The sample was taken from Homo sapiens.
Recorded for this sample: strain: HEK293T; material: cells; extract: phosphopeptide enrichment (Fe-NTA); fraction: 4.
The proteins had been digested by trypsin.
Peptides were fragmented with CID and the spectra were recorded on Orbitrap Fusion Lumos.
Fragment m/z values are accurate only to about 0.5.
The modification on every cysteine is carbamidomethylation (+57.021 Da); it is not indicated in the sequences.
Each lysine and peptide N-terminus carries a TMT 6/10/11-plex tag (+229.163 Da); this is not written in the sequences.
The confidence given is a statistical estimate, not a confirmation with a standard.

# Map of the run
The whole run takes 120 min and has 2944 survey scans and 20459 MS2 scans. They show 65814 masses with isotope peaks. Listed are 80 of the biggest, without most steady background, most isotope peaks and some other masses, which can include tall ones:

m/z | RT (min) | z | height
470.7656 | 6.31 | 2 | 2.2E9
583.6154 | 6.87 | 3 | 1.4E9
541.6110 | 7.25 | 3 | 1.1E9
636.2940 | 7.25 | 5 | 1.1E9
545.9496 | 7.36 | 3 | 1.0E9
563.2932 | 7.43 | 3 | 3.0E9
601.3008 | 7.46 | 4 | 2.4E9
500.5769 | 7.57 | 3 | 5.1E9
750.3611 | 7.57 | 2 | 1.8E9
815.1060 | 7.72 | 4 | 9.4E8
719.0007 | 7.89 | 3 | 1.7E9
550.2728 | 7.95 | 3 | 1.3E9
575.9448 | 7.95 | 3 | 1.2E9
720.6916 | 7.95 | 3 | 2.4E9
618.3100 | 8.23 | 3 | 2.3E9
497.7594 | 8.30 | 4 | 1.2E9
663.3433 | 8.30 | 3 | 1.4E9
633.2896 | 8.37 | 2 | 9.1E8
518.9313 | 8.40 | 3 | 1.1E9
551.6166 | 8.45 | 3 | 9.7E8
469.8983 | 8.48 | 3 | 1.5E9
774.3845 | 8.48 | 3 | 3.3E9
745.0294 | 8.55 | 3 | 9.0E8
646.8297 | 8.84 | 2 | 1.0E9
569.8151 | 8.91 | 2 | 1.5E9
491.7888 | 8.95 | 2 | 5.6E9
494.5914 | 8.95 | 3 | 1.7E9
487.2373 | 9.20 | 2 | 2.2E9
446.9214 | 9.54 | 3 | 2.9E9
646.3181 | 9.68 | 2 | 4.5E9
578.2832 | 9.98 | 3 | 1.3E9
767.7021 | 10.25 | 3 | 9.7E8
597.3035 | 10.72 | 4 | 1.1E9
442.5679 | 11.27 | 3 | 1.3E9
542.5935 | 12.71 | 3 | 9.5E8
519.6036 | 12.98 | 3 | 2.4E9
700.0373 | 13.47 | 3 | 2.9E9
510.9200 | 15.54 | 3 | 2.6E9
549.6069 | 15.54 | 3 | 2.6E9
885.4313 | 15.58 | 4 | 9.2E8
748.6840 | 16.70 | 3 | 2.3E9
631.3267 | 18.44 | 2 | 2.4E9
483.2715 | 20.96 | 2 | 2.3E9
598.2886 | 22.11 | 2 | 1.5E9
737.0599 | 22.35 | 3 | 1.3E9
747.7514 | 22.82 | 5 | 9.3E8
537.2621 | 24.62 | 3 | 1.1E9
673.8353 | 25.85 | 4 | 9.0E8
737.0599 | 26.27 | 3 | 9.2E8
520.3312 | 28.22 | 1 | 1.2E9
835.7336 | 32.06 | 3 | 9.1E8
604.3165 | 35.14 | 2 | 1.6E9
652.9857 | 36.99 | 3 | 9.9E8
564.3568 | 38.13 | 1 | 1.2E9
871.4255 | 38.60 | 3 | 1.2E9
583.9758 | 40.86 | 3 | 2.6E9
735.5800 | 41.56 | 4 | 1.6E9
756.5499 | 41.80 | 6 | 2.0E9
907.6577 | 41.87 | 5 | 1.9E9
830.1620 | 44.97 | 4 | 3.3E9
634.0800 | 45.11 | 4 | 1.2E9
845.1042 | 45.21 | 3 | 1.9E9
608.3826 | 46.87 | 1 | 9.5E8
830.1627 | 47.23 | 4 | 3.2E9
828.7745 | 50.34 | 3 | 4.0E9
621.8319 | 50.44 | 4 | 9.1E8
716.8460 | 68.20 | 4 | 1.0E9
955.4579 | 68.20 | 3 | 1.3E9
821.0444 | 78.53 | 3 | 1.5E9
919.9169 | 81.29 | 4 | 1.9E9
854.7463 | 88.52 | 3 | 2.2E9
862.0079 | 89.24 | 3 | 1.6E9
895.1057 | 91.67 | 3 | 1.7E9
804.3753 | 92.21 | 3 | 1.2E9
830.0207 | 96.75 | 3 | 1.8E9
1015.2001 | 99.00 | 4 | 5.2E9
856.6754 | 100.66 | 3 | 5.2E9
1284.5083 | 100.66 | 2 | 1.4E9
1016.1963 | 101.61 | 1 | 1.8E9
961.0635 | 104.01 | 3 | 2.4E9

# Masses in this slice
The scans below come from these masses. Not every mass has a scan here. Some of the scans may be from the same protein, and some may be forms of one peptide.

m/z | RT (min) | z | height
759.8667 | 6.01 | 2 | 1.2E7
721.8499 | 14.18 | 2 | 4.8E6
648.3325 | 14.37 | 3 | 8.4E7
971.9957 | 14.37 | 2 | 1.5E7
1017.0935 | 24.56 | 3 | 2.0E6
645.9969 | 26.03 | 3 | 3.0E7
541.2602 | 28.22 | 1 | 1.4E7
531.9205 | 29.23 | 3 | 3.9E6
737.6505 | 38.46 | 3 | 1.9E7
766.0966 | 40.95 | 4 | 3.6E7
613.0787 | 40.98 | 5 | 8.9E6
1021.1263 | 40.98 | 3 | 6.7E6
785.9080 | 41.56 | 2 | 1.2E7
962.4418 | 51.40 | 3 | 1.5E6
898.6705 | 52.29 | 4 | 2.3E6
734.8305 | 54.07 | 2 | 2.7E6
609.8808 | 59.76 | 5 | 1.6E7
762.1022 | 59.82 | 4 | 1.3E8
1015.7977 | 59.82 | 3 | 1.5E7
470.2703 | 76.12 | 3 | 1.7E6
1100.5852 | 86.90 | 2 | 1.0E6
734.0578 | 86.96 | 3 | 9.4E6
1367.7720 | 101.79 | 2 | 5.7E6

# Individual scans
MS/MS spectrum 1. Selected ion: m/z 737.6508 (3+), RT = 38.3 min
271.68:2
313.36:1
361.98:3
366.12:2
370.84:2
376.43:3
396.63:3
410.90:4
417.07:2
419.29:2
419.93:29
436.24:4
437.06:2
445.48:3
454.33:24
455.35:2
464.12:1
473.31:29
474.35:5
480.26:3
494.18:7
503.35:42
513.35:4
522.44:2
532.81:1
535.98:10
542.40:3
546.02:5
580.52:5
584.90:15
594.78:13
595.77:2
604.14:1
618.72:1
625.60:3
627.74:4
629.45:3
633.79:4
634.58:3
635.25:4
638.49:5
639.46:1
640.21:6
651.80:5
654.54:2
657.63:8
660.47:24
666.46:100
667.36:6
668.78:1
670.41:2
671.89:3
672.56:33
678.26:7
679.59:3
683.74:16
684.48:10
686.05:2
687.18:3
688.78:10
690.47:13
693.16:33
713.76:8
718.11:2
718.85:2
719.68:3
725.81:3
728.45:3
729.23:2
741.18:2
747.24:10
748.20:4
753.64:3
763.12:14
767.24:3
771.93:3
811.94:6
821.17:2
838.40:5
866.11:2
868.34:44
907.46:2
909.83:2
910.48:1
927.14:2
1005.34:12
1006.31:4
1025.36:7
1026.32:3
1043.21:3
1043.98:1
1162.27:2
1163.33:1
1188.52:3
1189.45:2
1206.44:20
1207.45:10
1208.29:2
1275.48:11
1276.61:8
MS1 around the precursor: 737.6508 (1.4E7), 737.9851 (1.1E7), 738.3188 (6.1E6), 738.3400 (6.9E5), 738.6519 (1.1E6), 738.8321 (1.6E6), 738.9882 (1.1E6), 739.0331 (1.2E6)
Top hit: none found

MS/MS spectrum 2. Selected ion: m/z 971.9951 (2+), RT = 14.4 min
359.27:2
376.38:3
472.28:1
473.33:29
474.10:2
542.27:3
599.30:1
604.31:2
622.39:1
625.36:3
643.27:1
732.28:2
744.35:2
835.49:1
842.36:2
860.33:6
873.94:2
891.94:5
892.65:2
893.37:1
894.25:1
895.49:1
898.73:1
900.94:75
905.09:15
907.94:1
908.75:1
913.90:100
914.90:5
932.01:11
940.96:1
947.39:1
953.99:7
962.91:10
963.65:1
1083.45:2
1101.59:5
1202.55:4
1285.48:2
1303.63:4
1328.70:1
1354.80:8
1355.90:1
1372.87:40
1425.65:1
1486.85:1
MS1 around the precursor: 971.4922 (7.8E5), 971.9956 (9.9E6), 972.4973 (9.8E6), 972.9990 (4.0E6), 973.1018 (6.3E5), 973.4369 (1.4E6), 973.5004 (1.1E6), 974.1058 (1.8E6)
Top hit: EGSTQQLQTTS[Phospho]PK
Conf.: very high, 98%
What each peak is: y(1) = 376.38 | y(2) = 473.33 | y(3)-H3PO4 = 542.27 | b(4) = 604.31 | y(4)-H3PO4 = 643.27 | b(5) = 732.28 | b(6) = 860.33 | prec-H2O 2+ = 962.91 | b(8) = 1101.59 | b(9) = 1202.55 | b(10) = 1303.63 | y(12)-H3PO4 = 1486.85

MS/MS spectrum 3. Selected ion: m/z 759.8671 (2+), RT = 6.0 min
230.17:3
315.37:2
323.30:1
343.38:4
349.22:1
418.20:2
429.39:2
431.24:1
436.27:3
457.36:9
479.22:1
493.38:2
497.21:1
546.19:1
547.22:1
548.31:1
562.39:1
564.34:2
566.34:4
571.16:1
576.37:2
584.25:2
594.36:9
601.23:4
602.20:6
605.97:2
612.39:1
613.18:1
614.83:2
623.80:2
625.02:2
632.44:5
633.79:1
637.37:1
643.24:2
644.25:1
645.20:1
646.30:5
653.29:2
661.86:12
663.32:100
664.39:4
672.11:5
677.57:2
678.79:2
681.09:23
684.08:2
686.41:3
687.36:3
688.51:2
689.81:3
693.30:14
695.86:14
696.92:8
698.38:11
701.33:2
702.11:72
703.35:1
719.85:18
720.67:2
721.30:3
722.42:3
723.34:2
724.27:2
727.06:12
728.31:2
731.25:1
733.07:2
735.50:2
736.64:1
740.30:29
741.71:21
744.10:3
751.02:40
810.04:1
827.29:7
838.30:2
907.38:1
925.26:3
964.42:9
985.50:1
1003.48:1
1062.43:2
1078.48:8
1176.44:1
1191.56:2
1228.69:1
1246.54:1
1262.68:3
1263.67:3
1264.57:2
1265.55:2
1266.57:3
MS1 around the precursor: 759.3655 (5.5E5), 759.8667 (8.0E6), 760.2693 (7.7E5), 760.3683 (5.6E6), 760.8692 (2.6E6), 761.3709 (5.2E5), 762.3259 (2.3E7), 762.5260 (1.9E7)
Top hit: LNHSPPQS[Phospho]SSR
Conf.: moderate, 80%
Other possibilities: LNHSPPQSS[Phospho]SR (very low, 10%); LNHSPPQSSS[Phospho]R (very low, 5%)
Localization is not certain.
What each peak is (best match): a(1) = 315.37 | b(1) = 343.38 | b(2) = 457.36 | a(3) = 566.34 | b(3) = 594.36 | b(4)-H2O = 663.32 | y(6)-NH3 = 724.27 | y(7)-H3PO4 = 740.30 | prec-H2O 2+ = 751.02 | y(8)-H3PO4 = 827.29 | y(9)-H3PO4 = 964.42 | y(9) = 1062.43 | y(10)-H3PO4 = 1078.48

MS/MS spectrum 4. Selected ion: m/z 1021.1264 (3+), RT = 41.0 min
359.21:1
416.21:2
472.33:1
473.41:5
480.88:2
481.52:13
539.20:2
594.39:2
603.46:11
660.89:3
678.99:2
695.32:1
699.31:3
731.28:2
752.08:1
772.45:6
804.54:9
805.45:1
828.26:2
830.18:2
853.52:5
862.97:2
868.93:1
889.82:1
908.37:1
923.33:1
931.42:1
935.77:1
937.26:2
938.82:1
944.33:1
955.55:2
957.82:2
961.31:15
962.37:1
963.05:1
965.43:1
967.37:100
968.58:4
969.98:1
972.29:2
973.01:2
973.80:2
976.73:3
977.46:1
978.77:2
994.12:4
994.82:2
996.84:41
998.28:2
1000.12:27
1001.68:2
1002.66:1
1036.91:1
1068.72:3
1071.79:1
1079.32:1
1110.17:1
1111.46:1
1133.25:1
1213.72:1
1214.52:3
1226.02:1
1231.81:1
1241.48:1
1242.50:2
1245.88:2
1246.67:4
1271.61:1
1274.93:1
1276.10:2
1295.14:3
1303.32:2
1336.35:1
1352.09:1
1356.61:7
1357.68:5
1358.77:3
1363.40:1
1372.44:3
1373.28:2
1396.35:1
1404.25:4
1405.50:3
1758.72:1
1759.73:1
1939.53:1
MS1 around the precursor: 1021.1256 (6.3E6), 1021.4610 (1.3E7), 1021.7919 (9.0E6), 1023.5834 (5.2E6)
Top hit: EGPGEEHFEDM[Oxidation]AS[Phospho]DEDMKPK
Conf.: very high, 99%
What each peak is: y(2) = 473.41 | y(4) 2+ = 481.52 | y(6) 2+ = 603.46 | y(7) 2+ = 660.89 | b(5) = 699.31 | y(10)-H3PO4 2+ = 804.54 | b(6) = 828.26 | y(10) 2+ = 853.52 | y(4) = 961.31 | y(4) iso1 = 962.37 | y(12)-NH3 2+ = 967.37 | y(13)-H3PO4 2+ = 1000.12 | y(14)-H3PO4 2+ = 1068.72 | b(18)-H3PO4 2+ = 1245.88 | y(19)-H3PO4 2+ = 1303.32 | b(10) = 1356.61 | b(10) iso1 = 1357.68 | b(14)-H3PO4 = 1758.72 | b(14)-H3PO4 iso1 = 1759.73

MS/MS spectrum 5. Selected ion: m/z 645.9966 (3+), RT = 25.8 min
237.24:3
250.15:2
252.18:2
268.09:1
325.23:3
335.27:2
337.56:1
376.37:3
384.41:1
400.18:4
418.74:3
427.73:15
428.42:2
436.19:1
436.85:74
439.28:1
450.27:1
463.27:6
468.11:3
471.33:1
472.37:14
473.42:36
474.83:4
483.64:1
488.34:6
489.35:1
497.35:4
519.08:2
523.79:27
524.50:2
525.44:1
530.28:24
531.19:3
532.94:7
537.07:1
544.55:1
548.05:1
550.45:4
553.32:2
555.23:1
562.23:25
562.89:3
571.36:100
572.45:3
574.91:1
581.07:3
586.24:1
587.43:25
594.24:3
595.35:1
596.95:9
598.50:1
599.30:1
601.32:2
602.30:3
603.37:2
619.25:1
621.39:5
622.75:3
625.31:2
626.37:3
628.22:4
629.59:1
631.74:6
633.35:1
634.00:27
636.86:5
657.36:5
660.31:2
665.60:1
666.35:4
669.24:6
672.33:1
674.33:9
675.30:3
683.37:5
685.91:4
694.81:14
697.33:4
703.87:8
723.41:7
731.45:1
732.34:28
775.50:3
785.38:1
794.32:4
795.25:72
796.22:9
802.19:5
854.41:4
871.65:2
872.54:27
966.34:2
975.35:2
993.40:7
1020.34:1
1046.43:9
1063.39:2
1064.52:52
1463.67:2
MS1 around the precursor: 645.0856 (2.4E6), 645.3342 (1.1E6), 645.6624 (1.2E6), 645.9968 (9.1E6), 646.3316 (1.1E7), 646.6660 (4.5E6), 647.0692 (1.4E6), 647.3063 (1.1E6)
Top hit: SDS[Phospho]PVPTAPTSGGPK
Conf.: high, 90%
Other possibilities: S[Phospho]DSPVPTAPTSGGPK (very low, 10%)
Localization is not certain.
What each peak is (best match): y(2) 2+ = 237.24 | y(1) = 376.37 | y(7)-H2O 2+ = 427.73 | y(7) 2+ = 436.85 | y(8) 2+ = 472.37 | y(2) = 473.42 | b(7) 2+ = 497.35 | b(8)-H2O 2+ = 523.79 | y(3) = 530.28 | y(3) iso1 = 531.19 | y(10)-H2O 2+ = 562.23 | y(10) 2+ or a(3) = 571.36 | y(4) = 587.43 | b(11)-H3PO4 2+ = 626.37 | b(10) 2+ = 631.74 | y(5)-NH3 = 657.36 | b(11)-H2O 2+ = 666.35 | y(5) = 674.33 | b(13)-H3PO4 2+ = 683.37 | b(12)-H2O 2+ = 694.81 | b(5)-H3PO4 = 697.33 | b(13)-H2O 2+ = 723.41 | b(13) 2+ or b(14)-H3PO4 2+ = 732.34 | y(6) = 775.50 | b(6)-H3PO4 = 794.32 | b(5) = 795.25 | b(5) iso1 = 796.22 | y(7) = 872.54 | b(7) = 993.40 | b(8)-H2O = 1046.43 | b(8) = 1064.52

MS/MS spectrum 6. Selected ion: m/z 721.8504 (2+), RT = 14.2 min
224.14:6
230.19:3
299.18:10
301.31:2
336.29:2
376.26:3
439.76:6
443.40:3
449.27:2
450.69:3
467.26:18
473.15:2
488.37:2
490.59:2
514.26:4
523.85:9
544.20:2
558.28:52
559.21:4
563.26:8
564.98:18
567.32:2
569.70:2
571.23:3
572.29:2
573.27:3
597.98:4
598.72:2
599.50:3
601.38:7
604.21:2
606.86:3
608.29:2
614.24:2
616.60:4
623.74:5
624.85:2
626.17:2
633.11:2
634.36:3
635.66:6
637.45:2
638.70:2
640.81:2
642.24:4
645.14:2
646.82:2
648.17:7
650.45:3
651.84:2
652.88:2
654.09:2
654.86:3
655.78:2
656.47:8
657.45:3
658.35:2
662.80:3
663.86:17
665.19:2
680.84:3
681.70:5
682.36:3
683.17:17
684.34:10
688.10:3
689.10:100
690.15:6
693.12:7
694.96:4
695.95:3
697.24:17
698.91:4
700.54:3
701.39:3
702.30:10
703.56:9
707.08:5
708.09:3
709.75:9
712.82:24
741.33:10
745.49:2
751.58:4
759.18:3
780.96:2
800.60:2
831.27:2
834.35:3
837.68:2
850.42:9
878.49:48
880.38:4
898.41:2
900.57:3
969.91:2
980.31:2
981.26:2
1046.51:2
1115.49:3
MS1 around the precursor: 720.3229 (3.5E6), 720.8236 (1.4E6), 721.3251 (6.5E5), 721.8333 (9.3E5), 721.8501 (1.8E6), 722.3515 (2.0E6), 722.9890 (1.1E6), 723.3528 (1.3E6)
Top hit: AAAAGLGHPAS[Phospho]PGG
Conf.: very high, 99%
What each peak is: y(3) = 230.19 | y(4)-H3PO4 = 299.18 | b(1) = 301.31 | b(3) = 443.40 | y(6)-H3PO4 = 467.26 | b(4) = 514.26 | b(10) 2+ = 523.85 | b(11)-H3PO4 2+ = 558.28 | y(6) = 564.98 | b(5) = 571.23 | b(5) iso1 = 572.29 | y(7)-H3PO4 = 604.21 | y(7) = 702.30 | prec-H2O 2+ = 712.82 | b(7) = 741.33 | y(8) = 759.18 | y(10)-H3PO4 = 831.27 | a(8) = 850.42 | b(8) = 878.49 | b(11)-H3PO4 = 1115.49

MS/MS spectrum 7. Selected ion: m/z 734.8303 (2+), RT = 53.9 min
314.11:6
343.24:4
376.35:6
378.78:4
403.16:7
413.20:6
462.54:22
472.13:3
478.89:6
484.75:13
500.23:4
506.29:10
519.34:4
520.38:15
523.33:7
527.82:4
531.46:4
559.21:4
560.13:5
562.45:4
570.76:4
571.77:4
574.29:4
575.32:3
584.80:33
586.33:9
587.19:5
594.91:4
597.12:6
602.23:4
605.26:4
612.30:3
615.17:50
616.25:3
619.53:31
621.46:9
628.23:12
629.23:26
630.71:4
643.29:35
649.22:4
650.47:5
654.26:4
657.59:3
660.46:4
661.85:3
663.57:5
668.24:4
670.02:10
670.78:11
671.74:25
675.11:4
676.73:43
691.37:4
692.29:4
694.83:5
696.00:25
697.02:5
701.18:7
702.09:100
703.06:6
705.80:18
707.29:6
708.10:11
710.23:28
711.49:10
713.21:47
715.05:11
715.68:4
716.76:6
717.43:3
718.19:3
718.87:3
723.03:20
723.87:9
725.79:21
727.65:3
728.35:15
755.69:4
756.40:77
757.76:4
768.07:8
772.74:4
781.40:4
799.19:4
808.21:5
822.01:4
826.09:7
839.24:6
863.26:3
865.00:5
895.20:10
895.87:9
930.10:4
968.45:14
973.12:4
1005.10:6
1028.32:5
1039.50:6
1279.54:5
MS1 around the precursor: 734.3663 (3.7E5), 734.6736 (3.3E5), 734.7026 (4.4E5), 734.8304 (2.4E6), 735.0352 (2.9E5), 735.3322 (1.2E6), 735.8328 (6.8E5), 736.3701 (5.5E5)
Top hit: unassigned

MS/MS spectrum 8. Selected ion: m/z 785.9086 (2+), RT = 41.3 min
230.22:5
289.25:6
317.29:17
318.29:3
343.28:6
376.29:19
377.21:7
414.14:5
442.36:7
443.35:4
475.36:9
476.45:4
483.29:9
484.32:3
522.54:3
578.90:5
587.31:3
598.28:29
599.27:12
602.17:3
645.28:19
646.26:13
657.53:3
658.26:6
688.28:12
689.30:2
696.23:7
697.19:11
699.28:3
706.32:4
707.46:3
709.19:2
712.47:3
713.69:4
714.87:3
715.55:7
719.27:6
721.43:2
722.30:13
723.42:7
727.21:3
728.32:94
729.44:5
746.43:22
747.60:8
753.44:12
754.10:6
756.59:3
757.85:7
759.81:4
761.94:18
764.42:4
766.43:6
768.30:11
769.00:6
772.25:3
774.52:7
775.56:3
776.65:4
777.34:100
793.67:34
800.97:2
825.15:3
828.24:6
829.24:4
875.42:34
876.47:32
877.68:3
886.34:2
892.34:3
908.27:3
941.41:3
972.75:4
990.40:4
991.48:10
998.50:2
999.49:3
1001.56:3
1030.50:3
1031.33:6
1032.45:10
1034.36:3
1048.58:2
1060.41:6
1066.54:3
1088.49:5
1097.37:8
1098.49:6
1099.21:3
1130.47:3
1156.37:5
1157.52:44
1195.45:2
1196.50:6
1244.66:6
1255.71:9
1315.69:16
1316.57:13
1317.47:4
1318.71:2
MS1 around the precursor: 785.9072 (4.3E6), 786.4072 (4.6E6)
Top hit: SPS[Phospho]DTEGLVK
Conf.: high, 85%
Other possibilities: S[Phospho]PSDTEGLVK (very low, 10%)
Localization is not certain.
What each peak is (best match): a(1) = 289.25 | b(1) = 317.29 | y(1) = 376.29 | b(2) = 414.14 | y(2) = 475.36 | y(2) iso1 = 476.45 | b(3)-H3PO4 = 483.29 | b(3)-H3PO4 iso1 = 484.32 | b(4)-H3PO4 = 598.28 | b(4)-H3PO4 iso1 = 599.27 | y(4) = 645.28 | b(4) = 696.23 | b(5)-H3PO4 = 699.28 | y(5) = 774.52 | y(5) iso1 = 775.56 | prec-H2O 2+ = 777.34 | b(6)-H3PO4 = 828.24 | y(6) = 875.42 | b(6)-H2O = 908.27 | b(8)-H3PO4 = 998.50 | b(9)-H3PO4 = 1097.37 | b(9)-H3PO4 iso1 = 1098.49 | y(8) = 1157.52 | b(9) = 1195.45

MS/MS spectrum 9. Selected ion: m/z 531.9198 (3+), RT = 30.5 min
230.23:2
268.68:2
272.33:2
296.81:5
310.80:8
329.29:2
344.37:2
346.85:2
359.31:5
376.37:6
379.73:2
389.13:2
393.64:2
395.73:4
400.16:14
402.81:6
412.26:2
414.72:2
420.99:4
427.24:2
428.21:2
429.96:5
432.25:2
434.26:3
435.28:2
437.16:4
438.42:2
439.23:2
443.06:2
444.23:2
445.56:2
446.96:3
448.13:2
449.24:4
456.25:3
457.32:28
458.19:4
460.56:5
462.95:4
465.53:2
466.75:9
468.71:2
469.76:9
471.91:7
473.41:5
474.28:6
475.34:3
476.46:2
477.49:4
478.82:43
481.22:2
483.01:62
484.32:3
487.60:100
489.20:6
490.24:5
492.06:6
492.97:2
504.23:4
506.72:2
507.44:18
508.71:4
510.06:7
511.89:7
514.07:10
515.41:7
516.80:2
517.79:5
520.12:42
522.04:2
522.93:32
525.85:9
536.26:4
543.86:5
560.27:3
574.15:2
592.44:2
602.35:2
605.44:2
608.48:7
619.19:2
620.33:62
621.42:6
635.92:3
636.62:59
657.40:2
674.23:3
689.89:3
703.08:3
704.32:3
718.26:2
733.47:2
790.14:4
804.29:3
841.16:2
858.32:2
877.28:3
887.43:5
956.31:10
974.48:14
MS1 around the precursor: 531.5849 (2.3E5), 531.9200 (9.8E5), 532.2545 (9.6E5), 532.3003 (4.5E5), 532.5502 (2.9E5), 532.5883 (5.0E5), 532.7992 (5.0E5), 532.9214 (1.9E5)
Top hit: NLYPSSS[Phospho]PYTR
Conf.: moderate, 70%
Other possibilities: NLYPSS[Phospho]SPYTR (very low, 25%)
Localization is not certain.
What each peak is (best match): b(3) 2+ = 310.80 | b(2) = 457.32 | b(2) iso1 = 458.19 | y(8)-H2O 2+ = 478.82 | y(8) 2+ = 487.60 | prec-H2O 3+ = 525.85 | y(4) = 536.26 | b(3) = 620.33 | b(3) iso1 = 621.42 | y(7) = 877.28 | y(8)-H2O = 956.31 | y(8) = 974.48

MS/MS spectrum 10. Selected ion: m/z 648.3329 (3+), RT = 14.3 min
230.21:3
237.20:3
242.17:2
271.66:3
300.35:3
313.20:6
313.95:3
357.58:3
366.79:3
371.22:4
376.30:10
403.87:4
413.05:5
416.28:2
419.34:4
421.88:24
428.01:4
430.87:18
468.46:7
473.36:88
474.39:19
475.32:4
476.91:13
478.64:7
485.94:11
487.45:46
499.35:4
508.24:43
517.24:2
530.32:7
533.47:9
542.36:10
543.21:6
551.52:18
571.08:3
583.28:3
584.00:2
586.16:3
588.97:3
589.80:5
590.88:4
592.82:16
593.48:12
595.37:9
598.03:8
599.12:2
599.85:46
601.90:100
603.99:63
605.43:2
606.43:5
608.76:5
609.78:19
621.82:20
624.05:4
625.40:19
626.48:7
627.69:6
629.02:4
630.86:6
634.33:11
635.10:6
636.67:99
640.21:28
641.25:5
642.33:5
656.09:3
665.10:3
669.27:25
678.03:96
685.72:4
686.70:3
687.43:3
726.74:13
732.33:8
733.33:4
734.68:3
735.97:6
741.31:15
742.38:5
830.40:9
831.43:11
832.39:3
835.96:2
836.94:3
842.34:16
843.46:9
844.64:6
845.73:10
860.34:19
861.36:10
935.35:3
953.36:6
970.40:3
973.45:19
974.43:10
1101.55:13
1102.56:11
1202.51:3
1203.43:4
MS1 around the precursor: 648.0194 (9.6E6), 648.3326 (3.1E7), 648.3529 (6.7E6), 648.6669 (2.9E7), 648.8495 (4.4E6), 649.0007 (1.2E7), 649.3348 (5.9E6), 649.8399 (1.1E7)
Same neutral mass as scan 2, in a different charge state and at about the same time. Shared peaks include that scan's b(5), b(6), b(8), b(9), y(1) and y(2).
Top hit: EGSTQQLQTTS[Phospho]PK
Conf.: very high, 98%
What each peak is: y(3)-H3PO4 2+ = 271.66 | y(1) = 376.30 | b(2) = 416.28 | y(5) 2+ or b(6)-H2O 2+ = 421.88 | b(6) 2+ = 430.87 | y(2) = 473.36 | y(2) iso1 = 474.39 | y(6)-H2O 2+ = 476.91 | y(6) 2+ = 485.94 | b(7) 2+ = 487.45 | b(8) 2+ = 551.52 | b(9)-H2O 2+ = 592.82 | b(9) 2+ = 601.90 | y(8) 2+ = 606.43 | y(3) = 640.21 | y(3) iso1 = 641.25 | b(11)-H2O 2+ = 726.74 | b(5) = 732.33 | b(5) iso1 = 733.33 | y(4) = 741.31 | y(4) iso1 = 742.38 | y(5) = 842.34 | y(5) iso1 = 843.46 | b(6) = 860.34 | b(6) iso1 = 861.36 | y(6) = 970.40 | b(7) = 973.45 | b(7) iso1 = 974.43 | b(8) = 1101.55 | b(8) iso1 = 1102.56 | b(9) = 1202.51

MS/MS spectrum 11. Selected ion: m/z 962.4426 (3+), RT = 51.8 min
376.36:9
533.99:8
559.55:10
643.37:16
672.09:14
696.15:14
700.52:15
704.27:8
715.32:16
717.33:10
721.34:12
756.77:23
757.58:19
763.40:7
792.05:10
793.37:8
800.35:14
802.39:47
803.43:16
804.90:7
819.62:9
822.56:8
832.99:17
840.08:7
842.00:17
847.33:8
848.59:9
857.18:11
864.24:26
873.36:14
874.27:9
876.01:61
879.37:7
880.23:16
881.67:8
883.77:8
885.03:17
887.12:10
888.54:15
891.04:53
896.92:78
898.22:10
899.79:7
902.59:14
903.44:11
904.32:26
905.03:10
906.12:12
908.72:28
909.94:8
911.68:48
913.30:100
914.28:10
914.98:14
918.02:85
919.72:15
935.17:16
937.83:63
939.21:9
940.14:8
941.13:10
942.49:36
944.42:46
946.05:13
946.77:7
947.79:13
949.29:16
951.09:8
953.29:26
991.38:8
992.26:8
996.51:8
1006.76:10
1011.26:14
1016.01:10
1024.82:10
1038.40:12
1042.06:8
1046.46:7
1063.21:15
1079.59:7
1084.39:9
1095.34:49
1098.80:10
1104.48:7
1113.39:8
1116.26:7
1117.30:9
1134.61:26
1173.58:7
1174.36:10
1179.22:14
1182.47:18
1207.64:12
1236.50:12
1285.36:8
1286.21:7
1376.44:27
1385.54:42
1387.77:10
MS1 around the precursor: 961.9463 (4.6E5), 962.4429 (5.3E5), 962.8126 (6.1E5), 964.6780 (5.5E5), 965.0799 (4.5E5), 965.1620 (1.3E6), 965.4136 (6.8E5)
Top hit: GGNTGTSGGQAGPAGLST[Phospho]PSTSTSNNSLP at M+1
Conf.: low, 50%
Other possibilities: GGNTGTSGGQAGPAGLST[Phospho]PSTSTSNN[Deamidated]SLP (very low, 15%); GGNTGTSGGQAGPAGLS[Phospho]TPSTSTSNNSLP at M+1 (very low, 10%); GGNTGTSGGQAGPAGLST[Phospho]PSTSTSN[Deamidated]NSLP (very low, 10%)
What each peak is (best match): b(14) 2+ = 672.09 | b(15) 2+ = 700.52 | y(7)-NH3 = 715.32 | b(6) = 717.33 | b(17) 2+ = 800.35 | y(8)-NH3 = 802.39 | y(8)-NH3 iso1 = 803.43 | b(18)-H3PO4 2+ = 842.00 | b(18) 2+ = 891.04 | b(10) = 1046.46 | y(11) = 1104.48 | b(25)-H3PO4 2+ = 1179.22 | b(26) 2+ or y(12) = 1285.36 | b(28) 2+ = 1385.54

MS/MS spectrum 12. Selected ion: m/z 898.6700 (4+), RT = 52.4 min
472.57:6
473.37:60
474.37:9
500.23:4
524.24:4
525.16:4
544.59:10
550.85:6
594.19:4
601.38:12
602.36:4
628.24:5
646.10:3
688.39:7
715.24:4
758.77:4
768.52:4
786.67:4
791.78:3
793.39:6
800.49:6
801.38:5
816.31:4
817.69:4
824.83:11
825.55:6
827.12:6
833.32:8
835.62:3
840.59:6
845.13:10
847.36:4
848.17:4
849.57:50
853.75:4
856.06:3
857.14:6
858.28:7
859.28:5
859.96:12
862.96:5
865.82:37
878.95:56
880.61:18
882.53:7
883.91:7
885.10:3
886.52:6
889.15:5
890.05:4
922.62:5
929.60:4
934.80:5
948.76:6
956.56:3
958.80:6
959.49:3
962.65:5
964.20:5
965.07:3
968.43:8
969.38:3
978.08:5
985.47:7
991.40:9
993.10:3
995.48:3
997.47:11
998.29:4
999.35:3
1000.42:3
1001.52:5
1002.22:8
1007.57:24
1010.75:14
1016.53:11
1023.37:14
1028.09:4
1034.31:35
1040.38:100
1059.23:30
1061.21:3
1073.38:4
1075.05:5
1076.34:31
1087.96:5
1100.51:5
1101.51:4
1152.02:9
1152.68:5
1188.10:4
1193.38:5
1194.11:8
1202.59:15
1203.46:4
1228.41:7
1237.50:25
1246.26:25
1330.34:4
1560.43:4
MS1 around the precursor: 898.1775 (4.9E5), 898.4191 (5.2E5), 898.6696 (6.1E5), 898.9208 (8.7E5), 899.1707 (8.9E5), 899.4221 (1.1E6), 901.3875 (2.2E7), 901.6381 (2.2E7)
Top hit: MEIDES[Phospho]NAGSSKEEAGETSPADESGAPK at M+1
Conf.: low, 40%
Other possibilities: MEIDESNAGS[Phospho]SKEEAGETSPADESGAPK at M+1 (very low, 35%); MEIDESNAGSS[Phospho]KEEAGETSPADESGAPK at M+1 (very low, 25%)
Localization is not certain.
What each peak is (best match): y(2) = 473.37 | y(2) iso1 = 474.37 | y(3) = 544.59 | y(4) = 601.38 | y(4) iso1 = 602.36 | y(5) = 688.39 | b(5) = 847.36 | y(22) 3+ = 859.96 | b(14) 2+ = 1023.37 | b(15) 2+ = 1059.23 | b(17) 2+ = 1152.02 | b(18) 2+ = 1202.59 | b(19)-H2O 2+ or b(19)-NH3 2+ = 1237.50 | b(19) 2+ = 1246.26

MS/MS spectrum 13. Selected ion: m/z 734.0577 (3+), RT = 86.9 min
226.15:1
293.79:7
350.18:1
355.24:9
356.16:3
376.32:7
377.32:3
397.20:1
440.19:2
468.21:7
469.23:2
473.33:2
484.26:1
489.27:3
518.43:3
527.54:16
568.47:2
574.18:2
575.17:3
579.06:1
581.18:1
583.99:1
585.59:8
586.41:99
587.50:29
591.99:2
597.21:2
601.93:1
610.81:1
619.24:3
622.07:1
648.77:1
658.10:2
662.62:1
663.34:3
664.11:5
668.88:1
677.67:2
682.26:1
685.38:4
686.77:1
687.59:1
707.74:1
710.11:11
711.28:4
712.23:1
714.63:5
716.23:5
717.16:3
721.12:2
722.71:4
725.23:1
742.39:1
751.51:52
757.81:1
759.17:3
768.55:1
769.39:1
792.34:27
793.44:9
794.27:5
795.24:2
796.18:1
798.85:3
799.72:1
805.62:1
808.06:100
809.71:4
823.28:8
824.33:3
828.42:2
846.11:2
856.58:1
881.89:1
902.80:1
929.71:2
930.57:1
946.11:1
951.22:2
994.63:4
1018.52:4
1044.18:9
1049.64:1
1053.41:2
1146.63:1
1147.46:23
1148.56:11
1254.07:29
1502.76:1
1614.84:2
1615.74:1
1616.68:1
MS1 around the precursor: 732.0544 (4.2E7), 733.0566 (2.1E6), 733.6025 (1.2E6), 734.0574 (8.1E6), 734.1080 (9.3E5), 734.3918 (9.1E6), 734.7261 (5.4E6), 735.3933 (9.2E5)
Top hit: S[Phospho]PGLGAPEEPQEIPLK
Conf.: very high, 99%
What each peak is: y(3) 2+ = 293.79 | y(1) = 376.32 | y(2) = 489.27 | y(7) 2+ = 527.54 | y(3) = 586.41 | y(3) iso1 = 587.50 | y(8) 2+ = 591.99 | b(12) 2+ = 751.51 | b(13)-H3PO4 2+ = 759.17 | b(6) = 792.34 | b(6) iso1 = 793.44 | b(13)-H2O 2+ = 798.85 | b(13) 2+ = 808.06 | b(8) = 1018.52 | b(9) = 1147.46 | b(9) iso1 = 1148.56 | b(13) = 1614.84 | b(13) iso1 = 1615.74

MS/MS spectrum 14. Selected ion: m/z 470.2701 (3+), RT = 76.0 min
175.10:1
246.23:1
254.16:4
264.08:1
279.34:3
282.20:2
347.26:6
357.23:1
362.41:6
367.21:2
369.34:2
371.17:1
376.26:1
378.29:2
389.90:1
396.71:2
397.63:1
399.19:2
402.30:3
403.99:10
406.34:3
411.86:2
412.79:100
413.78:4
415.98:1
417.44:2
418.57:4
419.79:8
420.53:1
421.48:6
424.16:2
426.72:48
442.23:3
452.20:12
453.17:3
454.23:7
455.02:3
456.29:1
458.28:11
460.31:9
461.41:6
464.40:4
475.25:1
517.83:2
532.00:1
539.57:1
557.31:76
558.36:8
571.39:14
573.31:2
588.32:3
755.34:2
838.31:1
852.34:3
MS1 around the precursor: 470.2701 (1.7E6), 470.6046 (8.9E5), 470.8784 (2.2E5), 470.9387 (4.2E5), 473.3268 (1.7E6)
Top hit: unidentified

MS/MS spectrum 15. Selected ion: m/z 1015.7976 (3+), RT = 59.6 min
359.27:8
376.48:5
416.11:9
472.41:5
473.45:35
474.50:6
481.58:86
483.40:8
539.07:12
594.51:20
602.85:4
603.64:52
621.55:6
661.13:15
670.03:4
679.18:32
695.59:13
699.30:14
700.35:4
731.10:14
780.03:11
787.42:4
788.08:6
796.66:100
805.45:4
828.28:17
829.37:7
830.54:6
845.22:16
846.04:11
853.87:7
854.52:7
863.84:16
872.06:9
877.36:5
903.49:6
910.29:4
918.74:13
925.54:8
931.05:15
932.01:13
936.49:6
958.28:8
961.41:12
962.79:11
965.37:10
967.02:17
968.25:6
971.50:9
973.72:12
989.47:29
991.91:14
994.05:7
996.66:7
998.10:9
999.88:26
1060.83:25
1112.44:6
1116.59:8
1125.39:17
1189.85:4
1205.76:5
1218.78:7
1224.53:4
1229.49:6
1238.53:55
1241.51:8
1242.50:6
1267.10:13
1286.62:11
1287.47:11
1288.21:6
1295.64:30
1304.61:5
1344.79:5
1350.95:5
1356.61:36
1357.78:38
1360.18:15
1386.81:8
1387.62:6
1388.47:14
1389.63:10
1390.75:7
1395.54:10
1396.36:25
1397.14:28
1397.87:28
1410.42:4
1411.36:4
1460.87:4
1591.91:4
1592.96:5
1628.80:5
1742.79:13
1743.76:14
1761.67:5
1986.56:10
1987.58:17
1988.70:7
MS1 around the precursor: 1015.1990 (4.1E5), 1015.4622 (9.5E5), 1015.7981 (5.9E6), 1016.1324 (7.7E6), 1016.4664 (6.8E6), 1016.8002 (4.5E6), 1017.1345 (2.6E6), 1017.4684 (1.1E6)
Compared with scan 4, the neutral mass is about 15.99 Da lighter. Recurring here: scan 4's b(5), b(6), b(10), y(2), y(4), y(4) 2+, y(6) 2+ and y(7) 2+.
Top hit: EGPGEEHFEDMAS[Phospho]DEDMKPK
Conf.: very high, 99%
What each peak is: y(1) = 376.48 | b(2) or y(3) 2+ = 416.11 | y(2) = 473.45 | y(2) iso1 = 474.50 | y(4) 2+ = 481.58 | b(7) 2+ = 483.40 | y(5) 2+ = 539.07 | y(6) 2+ = 603.64 | b(9) 2+ = 621.55 | y(7) 2+ = 661.13 | b(10) 2+ = 679.18 | y(8)-H3PO4 2+ = 695.59 | b(5) = 699.30 | b(5) iso1 = 700.35 | y(9)-H3PO4 2+ = 731.10 | b(12) 2+ or y(9) 2+ = 780.03 | y(10)-H3PO4 2+ = 796.66 | b(6) = 828.28 | b(6) iso1 = 829.37 | y(17) 3+ or y(10) 2+ = 845.22 | y(11)-H3PO4 2+ = 853.87 | b(14)-H3PO4 2+ = 872.06 | y(12)-H3PO4 2+ = 918.74 | b(15)-H3PO4 2+ = 936.49 | y(4) = 961.41 | b(7) = 965.37 | y(13)-H3PO4 2+ = 991.91 | b(16)-H3PO4 2+ = 994.05 | y(14)-H3PO4 2+ = 1060.83 | b(8) = 1112.44 | y(15)-H3PO4 2+ = 1125.39 | y(16)-H3PO4 2+ = 1189.85 | y(6) = 1205.76 | y(16) 2+ = 1238.53 | b(9) = 1241.51 | b(9) iso1 = 1242.50 | y(17) 2+ = 1267.10 | b(19)-H3PO4 2+ = 1286.62 | b(10) = 1356.61 | b(10) iso1 = 1357.78 | y(9)-H3PO4 = 1460.87 | y(10)-H3PO4 = 1591.91 | y(10)-H3PO4 iso1 = 1592.96 | b(14)-H3PO4 = 1742.79 | b(14)-H3PO4 iso1 = 1743.76

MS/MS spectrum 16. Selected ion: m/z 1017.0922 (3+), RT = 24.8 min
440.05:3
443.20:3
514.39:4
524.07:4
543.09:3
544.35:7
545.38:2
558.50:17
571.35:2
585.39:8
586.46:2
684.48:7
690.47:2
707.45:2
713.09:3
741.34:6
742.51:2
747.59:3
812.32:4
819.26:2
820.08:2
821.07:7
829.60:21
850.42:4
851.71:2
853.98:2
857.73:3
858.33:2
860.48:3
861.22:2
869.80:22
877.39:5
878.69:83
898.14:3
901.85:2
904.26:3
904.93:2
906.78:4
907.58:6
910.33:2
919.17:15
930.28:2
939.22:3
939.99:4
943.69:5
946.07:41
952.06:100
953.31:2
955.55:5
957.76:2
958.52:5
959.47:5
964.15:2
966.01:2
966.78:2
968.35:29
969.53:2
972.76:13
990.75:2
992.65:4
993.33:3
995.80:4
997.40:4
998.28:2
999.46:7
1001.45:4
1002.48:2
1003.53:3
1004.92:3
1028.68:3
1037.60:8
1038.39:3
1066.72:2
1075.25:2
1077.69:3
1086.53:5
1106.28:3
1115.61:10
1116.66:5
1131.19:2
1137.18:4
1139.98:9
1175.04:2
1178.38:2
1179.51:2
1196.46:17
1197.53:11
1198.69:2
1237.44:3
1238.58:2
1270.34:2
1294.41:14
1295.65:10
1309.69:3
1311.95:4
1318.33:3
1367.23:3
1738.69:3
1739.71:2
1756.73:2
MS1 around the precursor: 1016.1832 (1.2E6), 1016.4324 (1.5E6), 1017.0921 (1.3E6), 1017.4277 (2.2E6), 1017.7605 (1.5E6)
Against scan 6, this peptide measures about 1606.57 Da heavier. The peaks in common include that scan's b(3), b(4), b(5) and b(7).
Top hit: AAAAGLGHPAS[Phospho]PGGSEDGPPGS[Phospho]EEEDAAR
Conf.: high, 95%
What each peak is: b(3) = 443.20 | b(4) = 514.39 | b(11)-H3PO4 2+ = 558.50 | b(5) = 571.35 | b(7) = 741.34 | b(7) iso1 = 742.51 | y(7) = 819.26 | b(17)-H3PO4 2+ = 829.60 | b(17) 2+ = 878.69 | y(18) 2+ = 919.17 | y(8)-H2O = 968.35 | y(8)-H2O iso1 = 969.53 | y(21)-H3PO4 2+ or y(20) 2+ = 1037.60 | y(21) 2+ = 1086.53 | b(11)-H3PO4 = 1115.61 | b(11)-H3PO4 iso1 = 1116.66 | y(11) = 1237.44 | y(11) iso1 = 1238.58 | y(12) = 1294.41 | b(25) 2+ = 1309.69 | b(26)-H3PO4 2+ = 1318.33 | y(18)-H3PO4 = 1738.69

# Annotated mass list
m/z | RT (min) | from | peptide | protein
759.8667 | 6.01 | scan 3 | LNHSPPQS[Phospho]SSR (site uncertain) | RBM26
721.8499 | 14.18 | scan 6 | AAAAGLGHPAS[Phospho]PGG | ARID3A
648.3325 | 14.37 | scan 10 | EGSTQQLQTTS[Phospho]PK | RBM26
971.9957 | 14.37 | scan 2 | EGSTQQLQTTS[Phospho]PK | RBM26
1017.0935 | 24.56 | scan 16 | AAAAGLGHPAS[Phospho]PGGSEDGPPGS[Phospho]EEEDAAR | ARID3A
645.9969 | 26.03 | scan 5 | SDS[Phospho]PVPTAPTSGGPK (site uncertain) | METTL3
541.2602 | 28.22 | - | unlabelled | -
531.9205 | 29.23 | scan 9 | NLYPSSS[Phospho]PYTR (site uncertain) | SUGT1
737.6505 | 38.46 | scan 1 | unlabelled | -
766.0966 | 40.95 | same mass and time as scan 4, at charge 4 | EGPGEEHFEDM[Oxidation]AS[Phospho]DEDMKPK | ARID3A
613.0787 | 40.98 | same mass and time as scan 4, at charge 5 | EGPGEEHFEDM[Oxidation]AS[Phospho]DEDMKPK | ARID3A
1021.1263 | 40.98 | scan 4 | EGPGEEHFEDM[Oxidation]AS[Phospho]DEDMKPK | ARID3A
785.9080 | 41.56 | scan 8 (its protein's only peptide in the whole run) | SPS[Phospho]DTEGLVK (site uncertain) | MPZL1 (rests on one peptide)
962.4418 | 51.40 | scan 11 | GGNTGTSGGQAGPAGLST[Phospho]PSTSTSNNSLP at M+1 (modification uncertain) | ARID3A
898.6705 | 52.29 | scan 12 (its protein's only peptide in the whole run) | MEIDES[Phospho]NAGSSKEEAGETSPADESGAPK at M+1 (site uncertain) | ZHX1 (rests on one peptide)
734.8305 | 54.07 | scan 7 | unlabelled | -
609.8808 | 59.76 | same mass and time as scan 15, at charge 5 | EGPGEEHFEDMAS[Phospho]DEDMKPK | ARID3A
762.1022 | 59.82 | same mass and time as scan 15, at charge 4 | EGPGEEHFEDMAS[Phospho]DEDMKPK | ARID3A
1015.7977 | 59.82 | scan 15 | EGPGEEHFEDMAS[Phospho]DEDMKPK | ARID3A
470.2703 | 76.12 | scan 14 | unlabelled | -
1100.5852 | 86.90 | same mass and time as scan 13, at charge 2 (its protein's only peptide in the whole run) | S[Phospho]PGLGAPEEPQEIPLK | SALL3 (rests on one peptide)
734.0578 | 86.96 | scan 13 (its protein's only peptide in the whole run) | S[Phospho]PGLGAPEEPQEIPLK | SALL3 (rests on one peptide)
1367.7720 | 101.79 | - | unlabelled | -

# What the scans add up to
- Scans 2, 3 and 10: 2 peptides of RNA-binding protein 26 (RBM26, Q5T8P6). These scans cover residues 124-134 and 606-618 of its 1007 residues.
- Scans 4, 6, 11, 15 and 16: 4 peptides of AT-rich interactive domain-containing protein 3A (ARID3A, Q99856). These scans cover residues 67-95, 107-126 and 565-593 of its 593 residues.